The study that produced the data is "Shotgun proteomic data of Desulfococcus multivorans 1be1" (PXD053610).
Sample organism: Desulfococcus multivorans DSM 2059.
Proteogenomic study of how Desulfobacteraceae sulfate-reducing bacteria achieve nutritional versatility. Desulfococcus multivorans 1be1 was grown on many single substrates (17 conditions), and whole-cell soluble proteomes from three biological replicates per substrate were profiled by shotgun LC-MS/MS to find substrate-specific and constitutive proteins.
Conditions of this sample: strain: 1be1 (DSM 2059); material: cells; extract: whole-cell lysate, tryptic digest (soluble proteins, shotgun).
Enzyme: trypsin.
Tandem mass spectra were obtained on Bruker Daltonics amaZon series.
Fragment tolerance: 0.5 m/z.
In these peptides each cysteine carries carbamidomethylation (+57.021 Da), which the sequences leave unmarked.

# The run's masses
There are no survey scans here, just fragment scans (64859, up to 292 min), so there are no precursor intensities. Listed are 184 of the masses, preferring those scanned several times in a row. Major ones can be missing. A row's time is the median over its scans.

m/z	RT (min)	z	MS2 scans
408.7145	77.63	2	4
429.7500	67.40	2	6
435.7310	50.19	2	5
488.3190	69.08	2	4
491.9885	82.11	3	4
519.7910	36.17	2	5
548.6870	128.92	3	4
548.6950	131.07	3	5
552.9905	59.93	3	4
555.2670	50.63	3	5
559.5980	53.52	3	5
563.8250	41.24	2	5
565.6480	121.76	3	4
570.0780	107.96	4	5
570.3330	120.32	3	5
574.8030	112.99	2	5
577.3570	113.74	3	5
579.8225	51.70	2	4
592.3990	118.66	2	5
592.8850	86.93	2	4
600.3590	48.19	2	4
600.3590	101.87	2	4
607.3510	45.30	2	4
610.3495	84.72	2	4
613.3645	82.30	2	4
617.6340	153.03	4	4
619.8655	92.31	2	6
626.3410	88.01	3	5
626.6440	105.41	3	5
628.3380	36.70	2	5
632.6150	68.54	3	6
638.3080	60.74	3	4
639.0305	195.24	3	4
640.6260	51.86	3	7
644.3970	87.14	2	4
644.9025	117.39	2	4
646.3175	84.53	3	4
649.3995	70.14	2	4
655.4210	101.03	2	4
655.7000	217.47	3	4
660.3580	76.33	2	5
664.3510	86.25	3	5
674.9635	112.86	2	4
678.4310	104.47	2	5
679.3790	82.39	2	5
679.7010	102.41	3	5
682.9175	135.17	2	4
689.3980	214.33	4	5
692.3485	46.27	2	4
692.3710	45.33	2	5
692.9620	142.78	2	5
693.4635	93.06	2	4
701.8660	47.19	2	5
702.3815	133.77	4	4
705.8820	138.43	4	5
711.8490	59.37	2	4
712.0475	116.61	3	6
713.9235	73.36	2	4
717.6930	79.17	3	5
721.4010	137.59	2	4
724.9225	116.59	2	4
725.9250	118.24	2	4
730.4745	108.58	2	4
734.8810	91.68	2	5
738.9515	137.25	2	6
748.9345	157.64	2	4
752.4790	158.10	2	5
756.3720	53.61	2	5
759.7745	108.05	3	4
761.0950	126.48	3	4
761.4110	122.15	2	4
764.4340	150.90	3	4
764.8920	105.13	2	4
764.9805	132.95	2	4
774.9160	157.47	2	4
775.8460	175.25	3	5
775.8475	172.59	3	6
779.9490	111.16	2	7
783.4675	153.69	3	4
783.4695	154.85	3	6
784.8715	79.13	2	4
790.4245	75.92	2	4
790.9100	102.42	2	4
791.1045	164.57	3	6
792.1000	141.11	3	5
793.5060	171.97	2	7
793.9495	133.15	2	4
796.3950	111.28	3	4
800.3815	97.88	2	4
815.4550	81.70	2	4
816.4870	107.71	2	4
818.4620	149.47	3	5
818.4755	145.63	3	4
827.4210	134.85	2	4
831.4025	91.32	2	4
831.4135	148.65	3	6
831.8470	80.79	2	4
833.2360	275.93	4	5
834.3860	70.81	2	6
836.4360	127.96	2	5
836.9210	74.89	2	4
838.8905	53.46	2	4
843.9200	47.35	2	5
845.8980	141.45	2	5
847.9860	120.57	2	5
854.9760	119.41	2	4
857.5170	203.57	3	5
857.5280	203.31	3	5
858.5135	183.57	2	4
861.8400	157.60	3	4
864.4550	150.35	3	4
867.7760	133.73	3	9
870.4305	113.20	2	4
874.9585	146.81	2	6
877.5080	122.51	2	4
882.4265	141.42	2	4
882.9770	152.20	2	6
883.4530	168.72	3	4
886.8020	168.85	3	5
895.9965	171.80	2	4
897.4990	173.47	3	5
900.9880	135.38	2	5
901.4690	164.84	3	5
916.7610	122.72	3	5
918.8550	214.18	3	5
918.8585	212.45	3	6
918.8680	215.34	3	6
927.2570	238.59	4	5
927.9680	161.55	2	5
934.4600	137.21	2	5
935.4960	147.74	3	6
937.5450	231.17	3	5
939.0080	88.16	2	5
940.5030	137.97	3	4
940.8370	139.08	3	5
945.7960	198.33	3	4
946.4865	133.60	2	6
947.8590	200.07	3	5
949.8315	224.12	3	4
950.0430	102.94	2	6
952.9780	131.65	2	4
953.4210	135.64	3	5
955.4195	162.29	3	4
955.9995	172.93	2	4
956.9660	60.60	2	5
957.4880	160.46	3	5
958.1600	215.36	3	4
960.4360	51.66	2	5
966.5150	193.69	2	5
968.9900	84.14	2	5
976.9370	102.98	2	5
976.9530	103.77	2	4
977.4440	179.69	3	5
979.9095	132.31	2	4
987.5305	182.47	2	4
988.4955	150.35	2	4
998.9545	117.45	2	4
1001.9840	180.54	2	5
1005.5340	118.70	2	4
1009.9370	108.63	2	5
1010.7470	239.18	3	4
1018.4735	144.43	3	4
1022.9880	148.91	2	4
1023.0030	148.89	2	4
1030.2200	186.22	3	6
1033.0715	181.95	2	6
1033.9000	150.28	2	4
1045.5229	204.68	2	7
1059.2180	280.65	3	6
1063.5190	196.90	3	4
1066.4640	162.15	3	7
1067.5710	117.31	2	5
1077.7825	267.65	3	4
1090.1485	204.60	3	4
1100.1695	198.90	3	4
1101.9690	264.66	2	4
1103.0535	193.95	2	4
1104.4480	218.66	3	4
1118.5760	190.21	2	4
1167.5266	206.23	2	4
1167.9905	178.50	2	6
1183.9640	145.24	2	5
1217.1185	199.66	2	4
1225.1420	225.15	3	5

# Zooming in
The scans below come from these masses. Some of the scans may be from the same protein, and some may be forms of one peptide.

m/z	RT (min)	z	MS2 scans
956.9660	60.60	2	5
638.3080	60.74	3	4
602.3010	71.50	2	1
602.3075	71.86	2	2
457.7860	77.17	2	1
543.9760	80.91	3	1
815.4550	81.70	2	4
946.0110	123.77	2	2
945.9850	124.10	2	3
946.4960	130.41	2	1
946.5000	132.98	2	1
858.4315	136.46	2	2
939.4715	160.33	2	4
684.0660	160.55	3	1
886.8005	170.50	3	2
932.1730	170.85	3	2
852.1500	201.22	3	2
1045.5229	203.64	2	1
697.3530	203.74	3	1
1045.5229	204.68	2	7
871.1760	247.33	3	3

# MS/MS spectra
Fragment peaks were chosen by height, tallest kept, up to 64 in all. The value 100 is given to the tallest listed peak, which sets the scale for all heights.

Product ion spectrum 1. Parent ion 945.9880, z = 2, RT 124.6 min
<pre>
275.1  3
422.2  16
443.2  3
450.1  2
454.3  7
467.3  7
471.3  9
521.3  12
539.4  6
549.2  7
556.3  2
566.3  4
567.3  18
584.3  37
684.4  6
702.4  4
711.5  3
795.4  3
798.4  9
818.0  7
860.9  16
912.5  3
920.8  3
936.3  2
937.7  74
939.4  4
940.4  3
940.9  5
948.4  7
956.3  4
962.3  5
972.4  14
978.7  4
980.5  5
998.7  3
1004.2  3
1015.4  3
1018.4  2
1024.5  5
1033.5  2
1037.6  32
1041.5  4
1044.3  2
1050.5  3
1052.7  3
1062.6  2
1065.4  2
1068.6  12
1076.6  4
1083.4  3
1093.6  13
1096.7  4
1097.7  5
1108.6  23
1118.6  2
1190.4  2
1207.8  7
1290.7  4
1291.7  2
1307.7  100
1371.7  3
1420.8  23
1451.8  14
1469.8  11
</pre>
Fragment ions:
y_11	1307.7
b_6	584.3
y_12	1420.8
b_6-NH3	567.3
y_3	422.2
y_15^2+	860.9
b_14-H2O	1451.8
b_11	1093.6
y_4	521.3
b_14	1469.8
b_5	471.3
y_6	798.4
b_5-NH3	454.3
y_5	684.4
b_10	980.5
b_11-NH3	1076.6
b_6-H2O	566.3
y_11-NH3	1290.7
b_8	795.4
y_2	275.1
a_5	443.2
a_6	556.3
y_11-NH3 isotope	1291.7
Best match: AVSNVLPNGQLNYVFQK (almost certain)
Protein: DUF35 domain-containing protein (dsmv_3734, S7VKC5)

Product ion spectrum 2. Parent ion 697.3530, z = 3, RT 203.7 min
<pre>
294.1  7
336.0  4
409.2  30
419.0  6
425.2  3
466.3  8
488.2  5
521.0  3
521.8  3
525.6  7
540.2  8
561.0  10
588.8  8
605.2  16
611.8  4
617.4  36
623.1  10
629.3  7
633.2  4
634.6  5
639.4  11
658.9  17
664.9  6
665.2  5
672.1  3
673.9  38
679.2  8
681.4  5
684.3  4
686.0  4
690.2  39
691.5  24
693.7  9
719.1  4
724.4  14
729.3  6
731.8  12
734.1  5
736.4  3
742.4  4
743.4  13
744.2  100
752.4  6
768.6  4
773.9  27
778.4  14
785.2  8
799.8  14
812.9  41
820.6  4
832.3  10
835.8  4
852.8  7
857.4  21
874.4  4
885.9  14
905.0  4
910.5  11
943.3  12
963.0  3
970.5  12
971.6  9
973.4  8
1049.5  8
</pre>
Fragment ions:
y_6	744.2
b_15^2+	812.9
b_13^2+	673.9
b_12^2+	617.4
y_3	409.2
p-H2O^3+	691.5
y_7	857.4
b_6	605.2
y_14^2+	799.8
y_16^2+	885.9
y_13^2+	743.4
b_14^2+	731.8
y_17^2+	943.3
y_8	970.5
b_11^2+	561.0
y_8 isotope	971.6
y_4	466.3
b_10	1049.5
y_5	629.3
b_13-H2O^2+	664.9
b_7-H2O	684.3
Best match: GFDGDLPYAIALLDYGDFK (almost certain)
Protein: DUF35 domain-containing protein (dsmv_3734, S7VKC5)

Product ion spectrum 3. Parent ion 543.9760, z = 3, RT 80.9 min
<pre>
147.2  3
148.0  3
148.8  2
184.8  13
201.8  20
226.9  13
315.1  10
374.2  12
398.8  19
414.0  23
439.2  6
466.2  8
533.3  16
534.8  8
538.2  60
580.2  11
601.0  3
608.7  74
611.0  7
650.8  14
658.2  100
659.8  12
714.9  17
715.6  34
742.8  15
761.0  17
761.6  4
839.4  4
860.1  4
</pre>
Fragment ions:
y_12^2+	658.2
y_11^2+	608.7
p-H2O^3+	538.2
b_4	414.0
b_2	201.8
y_13^2+	714.9
b_14^2+	742.8
b_2-NH3	184.8
y_3	374.2
y_10^2+	580.2
b_3	315.1
y_12^3+	439.2
y_1	147.2
Best match: SNIVGKPIANMMVQK (highly likely)
Protein: Bifunctional protein FolD (folD, S7U6M3)

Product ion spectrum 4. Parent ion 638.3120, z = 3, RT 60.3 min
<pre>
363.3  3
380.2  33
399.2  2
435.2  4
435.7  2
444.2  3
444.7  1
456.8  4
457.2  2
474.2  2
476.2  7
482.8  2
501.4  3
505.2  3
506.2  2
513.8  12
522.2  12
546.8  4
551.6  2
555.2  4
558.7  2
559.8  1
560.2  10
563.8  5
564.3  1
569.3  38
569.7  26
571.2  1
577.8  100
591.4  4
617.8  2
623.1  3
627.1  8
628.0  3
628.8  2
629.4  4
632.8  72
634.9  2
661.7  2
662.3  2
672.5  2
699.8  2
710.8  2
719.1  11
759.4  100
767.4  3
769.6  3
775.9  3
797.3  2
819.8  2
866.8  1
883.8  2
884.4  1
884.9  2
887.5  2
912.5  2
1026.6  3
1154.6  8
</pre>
Fragment ions:
y_7	759.4
b_10^2+	577.8
y_7^2+	380.2
b_9^2+	513.8
b_13^2+	719.1
b_10	1154.6
y_4	476.2
y_5	591.4
b_8^2+	456.8
y_11^2+	623.1
b_14^2+	775.9
y_3	363.3
y_9^2+	501.4
y_8^2+	444.2
b_9	1026.6
y_8	887.5
b_8	912.5
Best match: VGFHEVQDNQPADISEK (almost certain)
Protein: Bifunctional protein FolD (folD, S7U6M3)

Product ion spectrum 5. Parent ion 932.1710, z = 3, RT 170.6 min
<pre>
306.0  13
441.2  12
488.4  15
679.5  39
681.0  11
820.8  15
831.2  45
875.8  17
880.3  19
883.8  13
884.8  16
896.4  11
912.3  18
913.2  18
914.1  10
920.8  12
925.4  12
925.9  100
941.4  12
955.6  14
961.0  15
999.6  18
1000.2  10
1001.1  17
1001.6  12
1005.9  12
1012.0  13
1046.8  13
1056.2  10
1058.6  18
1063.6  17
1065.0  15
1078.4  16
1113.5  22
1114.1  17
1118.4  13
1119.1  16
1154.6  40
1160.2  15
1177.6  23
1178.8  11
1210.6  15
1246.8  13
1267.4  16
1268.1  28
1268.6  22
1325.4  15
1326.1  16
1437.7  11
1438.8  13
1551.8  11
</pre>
Compared with scan 4, this peptide measures about 881.58 Da heavier. Shared peaks include scan 4's b_8 and b_10. Shifted by that mass, divided by the ion's charge: scan 4's y_11^2+ to 1063.6 (y_19^2+ here).
Fragment ions:
y_22^3+	831.2
b_10	1154.6
y_12^2+	679.5
y_21^2+	1177.6
y_20^2+	1113.5
y_23^3+	880.3
b_8	912.3
y_18^2+	999.6
y_19^2+	1063.6
b_23^2+	1267.4
y_4	488.4
b_22^2+	1210.6
b_4	441.2
b_18^2+	1005.9
b_13	1437.7
Best match: VGFHEVQDNQPADISEKDLLALIDK (almost certain)
Protein: Bifunctional protein FolD (folD, S7U6M3)

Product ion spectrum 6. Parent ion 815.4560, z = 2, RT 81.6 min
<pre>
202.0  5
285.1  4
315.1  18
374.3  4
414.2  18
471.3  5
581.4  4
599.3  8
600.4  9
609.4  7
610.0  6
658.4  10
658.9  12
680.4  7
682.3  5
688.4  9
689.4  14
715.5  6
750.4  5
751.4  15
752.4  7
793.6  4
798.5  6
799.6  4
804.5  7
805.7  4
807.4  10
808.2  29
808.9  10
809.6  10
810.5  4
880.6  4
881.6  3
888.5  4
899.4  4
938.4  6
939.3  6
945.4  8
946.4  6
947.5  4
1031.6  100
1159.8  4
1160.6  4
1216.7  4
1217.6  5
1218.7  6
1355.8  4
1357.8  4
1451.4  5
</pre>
The same neutral mass as scan 3, in a different charge state. The peaks in common include scan 3's b_2, b_3, b_4, y_3 and y_12^2+.
Fragment ions:
y_9	1031.6
b_3	315.1
b_4	414.2
p-NH3^2+	807.4
y_12^2+	658.4
b_8	809.6
b_6	599.3
b_2	202.0
b_5	471.3
y_6	750.4
y_11	1216.7
b_8 isotope	810.5
y_3	374.3
b_13	1355.8
b_9	880.6
Best match: SNIVGKPIANMMVQK (almost certain)
Protein: Bifunctional protein FolD (folD, S7U6M3)

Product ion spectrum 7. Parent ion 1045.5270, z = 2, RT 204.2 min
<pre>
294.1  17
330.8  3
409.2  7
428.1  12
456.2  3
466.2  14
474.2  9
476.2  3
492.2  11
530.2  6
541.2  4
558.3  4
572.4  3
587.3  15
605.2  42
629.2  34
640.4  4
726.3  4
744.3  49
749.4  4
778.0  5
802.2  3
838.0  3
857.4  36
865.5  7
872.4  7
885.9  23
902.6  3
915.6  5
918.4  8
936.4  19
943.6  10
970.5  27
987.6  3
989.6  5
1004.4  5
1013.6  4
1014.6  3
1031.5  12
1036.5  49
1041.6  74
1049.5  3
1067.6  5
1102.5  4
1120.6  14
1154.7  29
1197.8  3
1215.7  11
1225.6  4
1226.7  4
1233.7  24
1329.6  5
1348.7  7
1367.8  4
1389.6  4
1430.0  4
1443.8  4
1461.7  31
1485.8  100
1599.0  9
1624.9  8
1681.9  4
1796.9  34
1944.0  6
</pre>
Same neutral mass as scan 2, at another charge and at about the same time. The peaks in common include that scan's y_3, y_4, y_5, y_6, y_7, y_8, y_16^2+ and y_17^2+.
Fragment ions:
y_13	1485.8
y_9	1041.6
y_6	744.3
p-H2O^2+	1036.5
b_6	605.2
y_7	857.4
b_17	1796.9
y_5	629.2
b_14	1461.7
y_10	1154.7
y_8	970.5
b_12	1233.7
y_16^2+	885.9
b_9	936.4
y_2	294.1
b_6-H2O	587.3
y_4	466.2
b_11	1120.6
b_10-H2O	1031.5
b_12-H2O	1215.7
b_5	492.2
y_17^2+	943.6
y_14	1599.0
b_5-H2O	474.2
b_15	1624.9
b_9-H2O	918.4
y_3	409.2
b_8	865.5
b_18	1944.0
b_13-NH3	1329.6
b_11-H2O	1102.5
b_14-H2O	1443.8
b_16	1681.9
y_11	1225.6
y_11 isotope	1226.7
y_6-H2O	726.3
b_10	1049.5
Best match: GFDGDLPYAIALLDYGDFK (almost certain)
Protein: DUF35 domain-containing protein (dsmv_3734, S7VKC5)

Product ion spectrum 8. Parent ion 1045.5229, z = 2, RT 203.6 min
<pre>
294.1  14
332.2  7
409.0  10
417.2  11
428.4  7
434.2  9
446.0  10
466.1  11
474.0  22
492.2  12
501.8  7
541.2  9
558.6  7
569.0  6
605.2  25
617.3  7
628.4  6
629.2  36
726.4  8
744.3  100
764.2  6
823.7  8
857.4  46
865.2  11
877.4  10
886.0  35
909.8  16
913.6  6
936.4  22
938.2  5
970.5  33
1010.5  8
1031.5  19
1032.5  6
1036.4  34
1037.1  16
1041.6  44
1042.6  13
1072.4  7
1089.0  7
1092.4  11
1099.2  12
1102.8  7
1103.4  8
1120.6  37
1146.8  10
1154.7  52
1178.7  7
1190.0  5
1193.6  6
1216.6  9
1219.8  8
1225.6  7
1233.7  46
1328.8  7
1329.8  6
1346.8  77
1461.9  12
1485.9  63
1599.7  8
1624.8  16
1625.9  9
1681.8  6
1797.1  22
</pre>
Same neutral mass as scan 2, at another charge and at about the same time. Recurring here: scan 2's b_6, y_3, y_4, y_5, y_6, y_7, y_8 and y_16^2+.
Fragment ions:
y_6	744.3
b_13	1346.8
y_13	1485.9
y_10	1154.7
y_7	857.4
b_12	1233.7
y_9	1041.6
b_11	1120.6
y_5	629.2
y_16^2+	886.0
p-H2O^2+	1036.4
y_8	970.5
b_6	605.2
b_17	1797.1
b_5-H2O	474.0
b_9	936.4
b_10-H2O	1031.5
b_15	1624.8
y_2	294.1
y_9 isotope	1042.6
b_14	1461.9
b_5	492.2
b_8	865.2
y_4	466.1
y_3	409.0
b_15 isotope	1625.9
y_6-H2O	726.4
b_13-H2O	1328.8
y_11	1225.6
b_10-H2O isotope	1032.5
y_10-H2O^2+	569.0
b_13-H2O isotope	1329.8
b_16	1681.8
Best match: GFDGDLPYAIALLDYGDFK (almost certain)
Protein: DUF35 domain-containing protein (dsmv_3734, S7VKC5)

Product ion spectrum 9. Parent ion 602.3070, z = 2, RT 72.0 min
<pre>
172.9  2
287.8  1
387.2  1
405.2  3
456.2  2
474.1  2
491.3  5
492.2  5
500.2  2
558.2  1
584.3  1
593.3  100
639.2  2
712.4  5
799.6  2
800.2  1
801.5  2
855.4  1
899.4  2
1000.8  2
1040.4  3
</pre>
Fragment ions:
p-H2O^2+	593.3
y_9-H2O^2+	491.3
b_10-NH3	1040.4
b_4	405.2
b_6	639.2
b_4-H2O	387.2
b_8	855.4
Best match: FGTVSFTDTTK (almost certain)
Protein: DUF35 domain-containing protein (dsmv_3734, S7VKC5)

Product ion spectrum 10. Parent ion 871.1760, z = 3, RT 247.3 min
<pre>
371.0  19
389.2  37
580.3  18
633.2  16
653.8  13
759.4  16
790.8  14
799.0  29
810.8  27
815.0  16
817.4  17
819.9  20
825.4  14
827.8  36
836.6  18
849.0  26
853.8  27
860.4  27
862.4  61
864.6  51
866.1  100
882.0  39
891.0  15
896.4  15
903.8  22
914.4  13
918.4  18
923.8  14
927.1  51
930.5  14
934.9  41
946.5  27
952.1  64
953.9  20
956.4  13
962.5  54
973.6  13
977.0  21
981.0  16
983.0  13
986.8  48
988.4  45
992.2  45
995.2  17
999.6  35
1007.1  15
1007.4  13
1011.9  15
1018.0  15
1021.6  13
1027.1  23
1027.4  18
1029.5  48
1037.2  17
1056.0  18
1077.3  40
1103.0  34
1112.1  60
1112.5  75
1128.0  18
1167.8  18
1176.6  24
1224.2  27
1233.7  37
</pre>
Fragment ions:
b_20^2+	1112.5
b_17^2+	962.5
b_16^2+	927.1
b_22^2+	1233.7
y_3	389.2
y_8	860.4
b_22-H2O^2+	1224.2
b_21^2+	1176.6
b_18^2+	1027.1
b_14^2+	819.9
b_21-H2O^2+	1167.8
y_7	759.4
b_8	896.4
y_9	973.6
y_9-NH3	956.4
Best match: LILGTEIREEILEEITAEVAEIK (highly likely)
Protein: Bifunctional protein FolD (folD, S7U6M3)

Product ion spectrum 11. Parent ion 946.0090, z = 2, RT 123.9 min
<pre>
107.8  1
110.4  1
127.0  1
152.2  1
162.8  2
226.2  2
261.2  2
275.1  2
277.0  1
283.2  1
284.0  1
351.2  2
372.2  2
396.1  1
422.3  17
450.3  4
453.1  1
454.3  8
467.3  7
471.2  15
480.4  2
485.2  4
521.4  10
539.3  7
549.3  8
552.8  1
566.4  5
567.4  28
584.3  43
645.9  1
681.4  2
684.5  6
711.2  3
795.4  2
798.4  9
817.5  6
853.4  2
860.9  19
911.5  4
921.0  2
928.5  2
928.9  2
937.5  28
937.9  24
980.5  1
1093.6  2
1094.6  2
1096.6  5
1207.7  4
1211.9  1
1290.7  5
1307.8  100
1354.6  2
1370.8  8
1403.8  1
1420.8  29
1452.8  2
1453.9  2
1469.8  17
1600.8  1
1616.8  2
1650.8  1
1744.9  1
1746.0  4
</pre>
The same precursor as scan 1. Shared peaks include that scan's b_14, y_3, y_4, y_5, y_6, y_11, y_12 and y_15^2+.
Fragment ions:
y_11	1307.8
b_6	584.3
y_12	1420.8
b_6-NH3	567.4
p-NH3^2+	937.9
y_15^2+	860.9
b_14	1469.8
y_3	422.3
b_5	471.2
y_4	521.4
y_6	798.4
b_13	1370.8
b_5-NH3	454.3
y_14^2+	817.5
y_5	684.5
y_9	1096.6
b_6-H2O	566.4
y_11-NH3	1290.7
b_12	1207.7
y_7	911.5
y_12^2+	711.2
b_10	980.5
b_16	1744.9
Best match: AVSNVLPNGQLNYVFQK (almost certain)
Protein: DUF35 domain-containing protein (dsmv_3734, S7VKC5)

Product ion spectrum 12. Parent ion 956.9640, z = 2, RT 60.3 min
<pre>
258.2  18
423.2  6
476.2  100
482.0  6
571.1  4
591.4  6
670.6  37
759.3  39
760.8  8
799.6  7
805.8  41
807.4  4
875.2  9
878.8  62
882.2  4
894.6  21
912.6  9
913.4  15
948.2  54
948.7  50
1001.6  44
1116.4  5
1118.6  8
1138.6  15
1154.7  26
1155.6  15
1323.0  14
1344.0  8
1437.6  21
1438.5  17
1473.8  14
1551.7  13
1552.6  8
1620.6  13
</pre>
The same neutral mass as scan 4, in a different charge state and at about the same time. Shared peaks include scan 4's b_8, b_10, y_4, y_5 and y_7.
Fragment ions:
y_4	476.2
y_15^2+	878.8
p-H2O^2+	948.2
y_9	1001.6
y_14^2+	805.8
y_7	759.3
b_10	1154.7
b_8-H2O	894.6
b_13	1437.6
y_2-H2O	258.2
b_13 isotope	1438.5
b_10 isotope	1155.6
b_15-NH3	1620.6
b_8	912.6
b_4-H2O	423.2
y_5	591.4
y_10	1116.4
Best match: VGFHEVQDNQPADISEK (almost certain)
Protein: Bifunctional protein FolD (folD, S7U6M3)

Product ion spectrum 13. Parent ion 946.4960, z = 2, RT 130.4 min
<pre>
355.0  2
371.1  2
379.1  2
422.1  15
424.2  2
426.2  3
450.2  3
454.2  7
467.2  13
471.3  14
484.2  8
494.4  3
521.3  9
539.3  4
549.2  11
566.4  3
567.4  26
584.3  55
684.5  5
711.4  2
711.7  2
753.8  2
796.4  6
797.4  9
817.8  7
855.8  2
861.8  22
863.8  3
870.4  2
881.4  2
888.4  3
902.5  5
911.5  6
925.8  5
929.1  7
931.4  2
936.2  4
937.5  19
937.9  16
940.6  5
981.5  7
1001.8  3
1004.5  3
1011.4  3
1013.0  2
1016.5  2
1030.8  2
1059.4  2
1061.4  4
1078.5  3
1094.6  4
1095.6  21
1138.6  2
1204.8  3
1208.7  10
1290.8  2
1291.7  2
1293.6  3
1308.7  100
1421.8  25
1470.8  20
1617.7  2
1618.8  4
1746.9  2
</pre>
Compared with scan 11, this peptide measures about 0.97 Da heavier. Recurring here: scan 11's b_5, b_6, y_3, y_4, y_5, y_7, y_12^2+ and y_14^2+.
Fragment ions:
y_11	1308.7
b_6	584.3
b_6-NH3	567.4
y_12	1421.8
y_15^2+	861.8
b_14	1470.8
p-H2O^2+	937.5
y_3	422.1
b_5	471.3
y_9^2+	549.2
b_12	1208.7
y_4	521.3
b_10	981.5
b_5-NH3	454.2
y_14^2+	817.8
b_8	796.4
y_7	911.5
y_5	684.5
b_11	1094.6
y_9-H2O	1078.5
b_6-H2O	566.4
y_12^2+	711.4
b_4-NH3	355.0
Best match: AVSNVLPN(deam)GQLNYVFQK (almost certain)
Protein: DUF35 domain-containing protein (dsmv_3734, S7VKC5)

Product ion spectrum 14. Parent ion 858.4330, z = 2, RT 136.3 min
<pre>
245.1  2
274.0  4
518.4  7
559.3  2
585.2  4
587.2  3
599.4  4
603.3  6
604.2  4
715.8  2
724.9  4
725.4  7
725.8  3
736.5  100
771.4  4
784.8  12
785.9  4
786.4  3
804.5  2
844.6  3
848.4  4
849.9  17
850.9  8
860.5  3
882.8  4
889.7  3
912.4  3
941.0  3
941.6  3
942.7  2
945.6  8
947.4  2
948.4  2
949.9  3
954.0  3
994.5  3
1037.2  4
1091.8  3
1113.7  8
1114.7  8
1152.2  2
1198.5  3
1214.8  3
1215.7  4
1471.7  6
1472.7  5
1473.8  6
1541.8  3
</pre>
Fragment ions:
y_13^2+	736.5
y_14^2+	784.8
y_10	1113.7
y_8	945.6
y_4	518.4
y_13	1471.7
b_5	603.3
y_13 isotope	1472.7
b_7	771.4
b_5-H2O	585.2
b_14	1541.8
b_9	941.6
y_11	1214.8
b_11	1198.5
b_2	245.1
Best match: FPPCTPAGIQEMIVR (almost certain)
Protein: Bifunctional protein FolD (folD, S7U6M3)

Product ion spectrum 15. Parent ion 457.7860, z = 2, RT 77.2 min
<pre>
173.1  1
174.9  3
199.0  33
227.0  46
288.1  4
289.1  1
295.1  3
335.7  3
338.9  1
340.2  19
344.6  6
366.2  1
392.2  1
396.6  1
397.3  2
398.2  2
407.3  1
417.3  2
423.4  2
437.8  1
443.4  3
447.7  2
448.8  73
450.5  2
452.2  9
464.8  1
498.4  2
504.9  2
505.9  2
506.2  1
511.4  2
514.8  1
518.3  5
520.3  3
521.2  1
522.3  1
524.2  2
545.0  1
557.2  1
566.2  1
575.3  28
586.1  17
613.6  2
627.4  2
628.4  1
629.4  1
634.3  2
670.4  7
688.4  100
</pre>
Fragment ions:
y_6	688.4
p-H2O^2+	448.8
b_2	227.0
a_2	199.0
y_5	575.3
b_3	340.2
y_6-H2O	670.4
y_6^2+	344.6
y_4	518.3
y_2	288.1
y_6-H2O^2+	335.7
Best match: LILGTEIR (almost certain)
Protein: Bifunctional protein FolD (folD, S7U6M3)

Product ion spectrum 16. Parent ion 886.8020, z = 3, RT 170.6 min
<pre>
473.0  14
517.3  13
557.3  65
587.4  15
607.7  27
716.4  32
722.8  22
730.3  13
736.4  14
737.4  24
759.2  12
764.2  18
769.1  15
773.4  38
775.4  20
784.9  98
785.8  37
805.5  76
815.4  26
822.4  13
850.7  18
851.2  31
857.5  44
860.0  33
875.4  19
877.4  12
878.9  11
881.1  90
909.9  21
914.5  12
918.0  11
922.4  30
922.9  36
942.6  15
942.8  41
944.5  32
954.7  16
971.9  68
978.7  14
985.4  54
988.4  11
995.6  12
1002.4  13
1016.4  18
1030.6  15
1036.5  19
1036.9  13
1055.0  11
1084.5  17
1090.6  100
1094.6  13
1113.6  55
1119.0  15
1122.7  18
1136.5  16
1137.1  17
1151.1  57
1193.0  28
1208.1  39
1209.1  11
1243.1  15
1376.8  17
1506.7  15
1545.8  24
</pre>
Relative to scan 14, this peptide measures about 942.53 Da heavier. The peaks in common include that scan's y_10, y_13^2+ and y_14^2+. Moved by the same mass: that scan's b_5 to 1545.8 (b_14 here).
Fragment ions:
b_10	1090.6
y_14^2+	784.9
p-H2O^3+	881.1
y_22^3+	805.5
y_17^2+	971.9
y_10^2+	557.3
y_21^2+	1151.1
y_10	1113.6
b_16^2+	857.5
b_18^2+	942.8
y_22^2+	1208.1
b_14^2+	773.4
y_16^2+	922.9
b_7	716.4
b_22^2+	1193.0
b_8	815.4
b_14	1545.8
b_13^2+	722.8
y_6	775.4
y_18^2+	1036.5
y_9	1016.4
y_20^2+	1122.7
b_21^2+	1136.5
b_6	587.4
y_13^2+	736.4
Best match: LMIGGDEVKFPPCTPAGIQEMIVR (almost certain)
Protein: Bifunctional protein FolD (folD, S7U6M3)

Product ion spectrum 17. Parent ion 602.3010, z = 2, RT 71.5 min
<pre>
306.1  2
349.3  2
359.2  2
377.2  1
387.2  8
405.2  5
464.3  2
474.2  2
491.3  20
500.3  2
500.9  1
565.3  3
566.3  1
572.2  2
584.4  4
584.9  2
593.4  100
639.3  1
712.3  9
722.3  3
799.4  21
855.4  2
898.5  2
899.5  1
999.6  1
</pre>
The same precursor as scan 9 and at about the same time. Shared peaks include scan 9's b_4, b_6 and b_8.
Fragment ions:
p-H2O^2+	593.4
y_7	799.4
y_9-H2O^2+	491.3
y_6	712.3
b_4-H2O	387.2
b_4	405.2
y_5	565.3
b_7-H2O	722.3
b_3	306.1
b_5-H2O	474.2
y_8	898.5
y_3	349.3
b_8	855.4
b_6	639.3
y_8 isotope	899.5
y_5 isotope	566.3
Best match: FGTVSFTDTTK (almost certain)
Protein: DUF35 domain-containing protein (dsmv_3734, S7VKC5)

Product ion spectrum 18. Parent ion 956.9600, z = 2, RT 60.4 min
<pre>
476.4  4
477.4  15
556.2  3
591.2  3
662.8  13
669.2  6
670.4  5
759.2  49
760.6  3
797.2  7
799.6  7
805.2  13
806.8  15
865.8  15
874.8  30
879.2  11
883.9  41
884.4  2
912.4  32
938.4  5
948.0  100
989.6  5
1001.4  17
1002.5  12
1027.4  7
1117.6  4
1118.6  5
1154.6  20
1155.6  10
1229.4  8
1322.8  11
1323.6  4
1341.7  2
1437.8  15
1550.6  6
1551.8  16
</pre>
Same precursor as scan 12 and at about the same time. The peaks in common include scan 12's b_8, b_10, b_13, y_4, y_5, y_7, y_9 and y_15^2+.
Fragment ions:
p-H2O^2+	948.0
y_7	759.2
b_16^2+	883.9
b_8	912.4
b_10	1154.6
y_9	1001.4
b_13	1437.8
y_14^2+	805.2
y_9 isotope	1002.5
y_15^2+	879.2
b_12	1322.8
b_10 isotope	1155.6
b_7	797.2
b_6	669.2
b_14	1550.6
b_12 isotope	1323.6
y_4	476.4
y_5	591.2
a_8	884.4
Best match: VGFHEVQDNQPADISEK (almost certain)
Protein: Bifunctional protein FolD (folD, S7U6M3)

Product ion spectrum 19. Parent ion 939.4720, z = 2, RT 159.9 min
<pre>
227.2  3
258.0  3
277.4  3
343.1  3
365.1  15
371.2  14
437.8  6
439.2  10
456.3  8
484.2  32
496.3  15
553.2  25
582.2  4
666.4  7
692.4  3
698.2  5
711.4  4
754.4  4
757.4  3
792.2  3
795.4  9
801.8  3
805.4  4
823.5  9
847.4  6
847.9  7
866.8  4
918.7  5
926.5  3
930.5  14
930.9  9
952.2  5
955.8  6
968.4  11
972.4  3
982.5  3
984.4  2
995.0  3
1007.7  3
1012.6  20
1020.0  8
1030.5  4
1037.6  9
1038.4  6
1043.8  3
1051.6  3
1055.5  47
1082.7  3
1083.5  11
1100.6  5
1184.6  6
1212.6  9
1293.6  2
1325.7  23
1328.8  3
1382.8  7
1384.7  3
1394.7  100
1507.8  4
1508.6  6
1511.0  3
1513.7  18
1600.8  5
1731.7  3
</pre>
Fragment ions:
y_12	1394.7
y_9	1055.5
b_5	484.2
y_5	553.2
b_12	1325.7
b_14	1513.7
y_4	496.3
y_3	365.1
b_4	371.2
p-H2O^2+	930.5
b_10	1083.5
b_8	823.5
y_7	795.4
b_11	1212.6
a_5	456.3
b_13	1382.8
y_15^2+	847.4
b_15	1600.8
y_13	1507.8
y_13^2+	754.4
b_8-H2O	805.4
y_8	926.5
Best match: IAADIPLEEMEIGMSMK (almost certain)
Protein: DUF35 domain-containing protein (dsmv_3734, S7VKC5)

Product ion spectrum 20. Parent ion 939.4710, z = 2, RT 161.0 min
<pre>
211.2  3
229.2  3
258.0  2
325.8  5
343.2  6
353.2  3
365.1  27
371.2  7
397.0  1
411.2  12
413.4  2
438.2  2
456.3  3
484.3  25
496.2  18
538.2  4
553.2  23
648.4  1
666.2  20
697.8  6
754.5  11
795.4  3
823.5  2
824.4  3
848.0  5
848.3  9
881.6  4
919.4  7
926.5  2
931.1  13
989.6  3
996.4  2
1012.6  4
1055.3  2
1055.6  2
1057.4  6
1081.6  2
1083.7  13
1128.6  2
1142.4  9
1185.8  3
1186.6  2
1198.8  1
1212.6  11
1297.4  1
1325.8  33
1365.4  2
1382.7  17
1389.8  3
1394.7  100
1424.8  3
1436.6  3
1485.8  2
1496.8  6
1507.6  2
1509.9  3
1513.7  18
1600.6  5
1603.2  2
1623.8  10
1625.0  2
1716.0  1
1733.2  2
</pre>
The same precursor as scan 19. The peaks in common include that scan's y_4, y_5, y_7, y_8, y_9, y_12, y_13 and y_13^2+.
Fragment ions:
y_12	1394.7
b_12	1325.8
y_3	365.1
b_5	484.3
y_5	553.2
y_6	666.2
y_4	496.2
b_14	1513.7
b_13	1382.7
b_10	1083.7
y_13^2+	754.5
b_11	1212.6
b_4	371.2
y_12^2+	697.8
a_4	343.2
b_15	1600.6
b_4-H2O	353.2
y_7	795.4
a_5	456.3
y_13	1507.6
y_9	1055.3
y_8	926.5
a_14	1485.8
b_8	823.5
y_6-H2O	648.4
Best match: IAADIPLEEMEIGMSMK (almost certain)
Protein: DUF35 domain-containing protein (dsmv_3734, S7VKC5)

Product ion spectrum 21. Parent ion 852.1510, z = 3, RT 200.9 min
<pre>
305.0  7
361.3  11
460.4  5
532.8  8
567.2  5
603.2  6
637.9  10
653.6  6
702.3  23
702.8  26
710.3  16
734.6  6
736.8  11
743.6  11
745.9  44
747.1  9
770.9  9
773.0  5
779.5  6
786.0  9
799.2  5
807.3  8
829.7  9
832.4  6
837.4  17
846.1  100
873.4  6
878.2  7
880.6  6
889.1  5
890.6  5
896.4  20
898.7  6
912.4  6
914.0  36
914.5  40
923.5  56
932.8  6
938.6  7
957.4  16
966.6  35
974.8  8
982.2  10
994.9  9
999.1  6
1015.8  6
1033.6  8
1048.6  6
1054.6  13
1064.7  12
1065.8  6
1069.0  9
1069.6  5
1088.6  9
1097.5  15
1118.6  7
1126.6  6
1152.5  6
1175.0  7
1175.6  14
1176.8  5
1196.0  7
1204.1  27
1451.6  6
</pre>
Fragment ions:
p-H2O^3+	846.1
b_19^2+	923.5
b_15^2+	745.9
b_19-H2O^2+	914.0
b_20^2+	966.6
b_14^2+	702.8
y_8	896.4
b_20-H2O^2+	957.4
y_6	710.3
b_22^2+	1097.5
y_10	1064.7
y_3	361.3
b_13^2+	637.9
b_22-H2O^2+	1088.6
y_10^2+	532.8
b_11	1118.6
y_4	460.4
Best match: HGMVPGLVTILVGESPASVSYVTLK (almost certain)
Protein: Bifunctional protein FolD (folD, S7U6M3)

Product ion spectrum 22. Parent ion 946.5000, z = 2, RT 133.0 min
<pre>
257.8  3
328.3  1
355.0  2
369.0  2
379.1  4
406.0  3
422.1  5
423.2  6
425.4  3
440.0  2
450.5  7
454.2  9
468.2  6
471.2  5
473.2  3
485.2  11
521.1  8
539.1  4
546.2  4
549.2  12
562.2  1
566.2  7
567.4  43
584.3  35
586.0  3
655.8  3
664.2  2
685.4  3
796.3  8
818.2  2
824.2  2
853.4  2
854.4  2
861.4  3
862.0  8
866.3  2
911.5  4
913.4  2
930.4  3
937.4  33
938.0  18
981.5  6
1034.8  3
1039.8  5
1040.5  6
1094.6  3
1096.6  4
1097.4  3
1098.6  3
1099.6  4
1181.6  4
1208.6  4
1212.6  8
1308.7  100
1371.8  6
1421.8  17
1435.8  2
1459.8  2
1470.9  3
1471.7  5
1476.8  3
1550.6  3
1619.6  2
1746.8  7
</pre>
The same precursor as scan 13, but 3 min later. Recurring here: scan 13's b_14, y_3, y_7, y_9^2+, y_11, y_12, y_14^2+ and y_15^2+.
Fragment ions:
y_11	1308.7
b_6-NH3	567.4
b_6	584.3
p-H2O^2+	937.4
y_12	1421.8
y_9^2+	549.2
b_5-NH3	454.2
b_8	796.3
b_6-H2O	566.2
b_10	981.5
b_13	1371.8
y_3	422.1
b_5	471.2
y_9	1096.6
b_12	1208.6
y_7	911.5
y_15^2+	861.4
b_11	1094.6
b_14	1470.9
y_9 isotope	1097.4
y_14^2+	818.2
b_9	853.4
Best match: AVSNVLPN(deam)GQLNYVFQK (almost certain)
Protein: DUF35 domain-containing protein (dsmv_3734, S7VKC5)

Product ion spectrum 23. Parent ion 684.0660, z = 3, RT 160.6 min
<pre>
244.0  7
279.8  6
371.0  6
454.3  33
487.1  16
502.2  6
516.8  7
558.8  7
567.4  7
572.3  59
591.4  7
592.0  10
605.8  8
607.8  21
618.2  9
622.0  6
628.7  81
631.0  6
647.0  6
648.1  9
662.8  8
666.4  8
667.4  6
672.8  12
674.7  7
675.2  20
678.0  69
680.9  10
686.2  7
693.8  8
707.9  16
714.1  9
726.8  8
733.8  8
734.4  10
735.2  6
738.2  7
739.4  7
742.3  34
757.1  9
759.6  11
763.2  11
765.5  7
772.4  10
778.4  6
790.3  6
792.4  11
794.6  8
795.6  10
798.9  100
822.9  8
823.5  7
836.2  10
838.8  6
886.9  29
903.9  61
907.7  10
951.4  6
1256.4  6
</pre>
Fragment ions:
b_14^2+	798.9
b_11^2+	628.7
b_16^2+	903.9
b_10^2+	572.3
b_13^2+	742.3
y_4	454.3
y_16^2+	886.9
y_11^2+	607.8
b_8^2+	487.1
y_13^2+	707.9
b_7	836.2
y_8	907.7
y_16^3+	592.0
b_5-H2O	618.2
y_15^2+	822.9
y_7	794.6
y_14^2+	765.5
y_5	567.4
y_2	244.0
Best match: YNKDDSIHGILVQLPLPK (almost certain)
Protein: Bifunctional protein FolD (folD, S7U6M3)

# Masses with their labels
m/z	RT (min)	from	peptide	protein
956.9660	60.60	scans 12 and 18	VGFHEVQDNQPADISEK	folD
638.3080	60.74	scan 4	VGFHEVQDNQPADISEK	folD
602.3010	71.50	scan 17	FGTVSFTDTTK	DUF35 domain-containing protein (S7VKC5)
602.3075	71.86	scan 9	FGTVSFTDTTK	DUF35 domain-containing protein (S7VKC5)
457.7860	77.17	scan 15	LILGTEIR	folD
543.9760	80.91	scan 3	SNIVGKPIANMMVQK	folD
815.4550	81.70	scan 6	SNIVGKPIANMMVQK	folD
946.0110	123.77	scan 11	AVSNVLPNGQLNYVFQK	DUF35 domain-containing protein (S7VKC5)
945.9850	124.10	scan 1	AVSNVLPNGQLNYVFQK	DUF35 domain-containing protein (S7VKC5)
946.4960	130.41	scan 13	AVSNVLPN(deam)GQLNYVFQK	DUF35 domain-containing protein (S7VKC5)
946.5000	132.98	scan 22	AVSNVLPN(deam)GQLNYVFQK	DUF35 domain-containing protein (S7VKC5)
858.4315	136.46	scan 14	FPPCTPAGIQEMIVR	folD
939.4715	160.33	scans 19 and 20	IAADIPLEEMEIGMSMK	DUF35 domain-containing protein (S7VKC5)
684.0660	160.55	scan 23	YNKDDSIHGILVQLPLPK	folD
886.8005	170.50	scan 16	LMIGGDEVKFPPCTPAGIQEMIVR	folD
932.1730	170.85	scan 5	VGFHEVQDNQPADISEKDLLALIDK	folD
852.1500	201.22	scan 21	HGMVPGLVTILVGESPASVSYVTLK	folD
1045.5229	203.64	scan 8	GFDGDLPYAIALLDYGDFK	DUF35 domain-containing protein (S7VKC5)
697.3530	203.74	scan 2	GFDGDLPYAIALLDYGDFK	DUF35 domain-containing protein (S7VKC5)
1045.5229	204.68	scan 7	GFDGDLPYAIALLDYGDFK	DUF35 domain-containing protein (S7VKC5)
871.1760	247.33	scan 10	LILGTEIREEILEEITAEVAEIK	folD

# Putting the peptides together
- Scans 1, 2, 7, 8, 9, 11, 13, 17, 19, 20 and 22: 4 peptides of DUF35 domain-containing protein (dsmv_3734, S7VKC5). These scans cover residues 15-25, 88-106 and 111-144 of its 146 residues.
- Scans 3, 4, 5, 6, 10, 12, 14, 15, 16, 18, 21 and 23: 9 peptides of Bifunctional protein FolD (folD, S7U6M3). These scans cover residues 5-27, 30-54, 61-103, 131-154 and 170-184 of its 303 residues.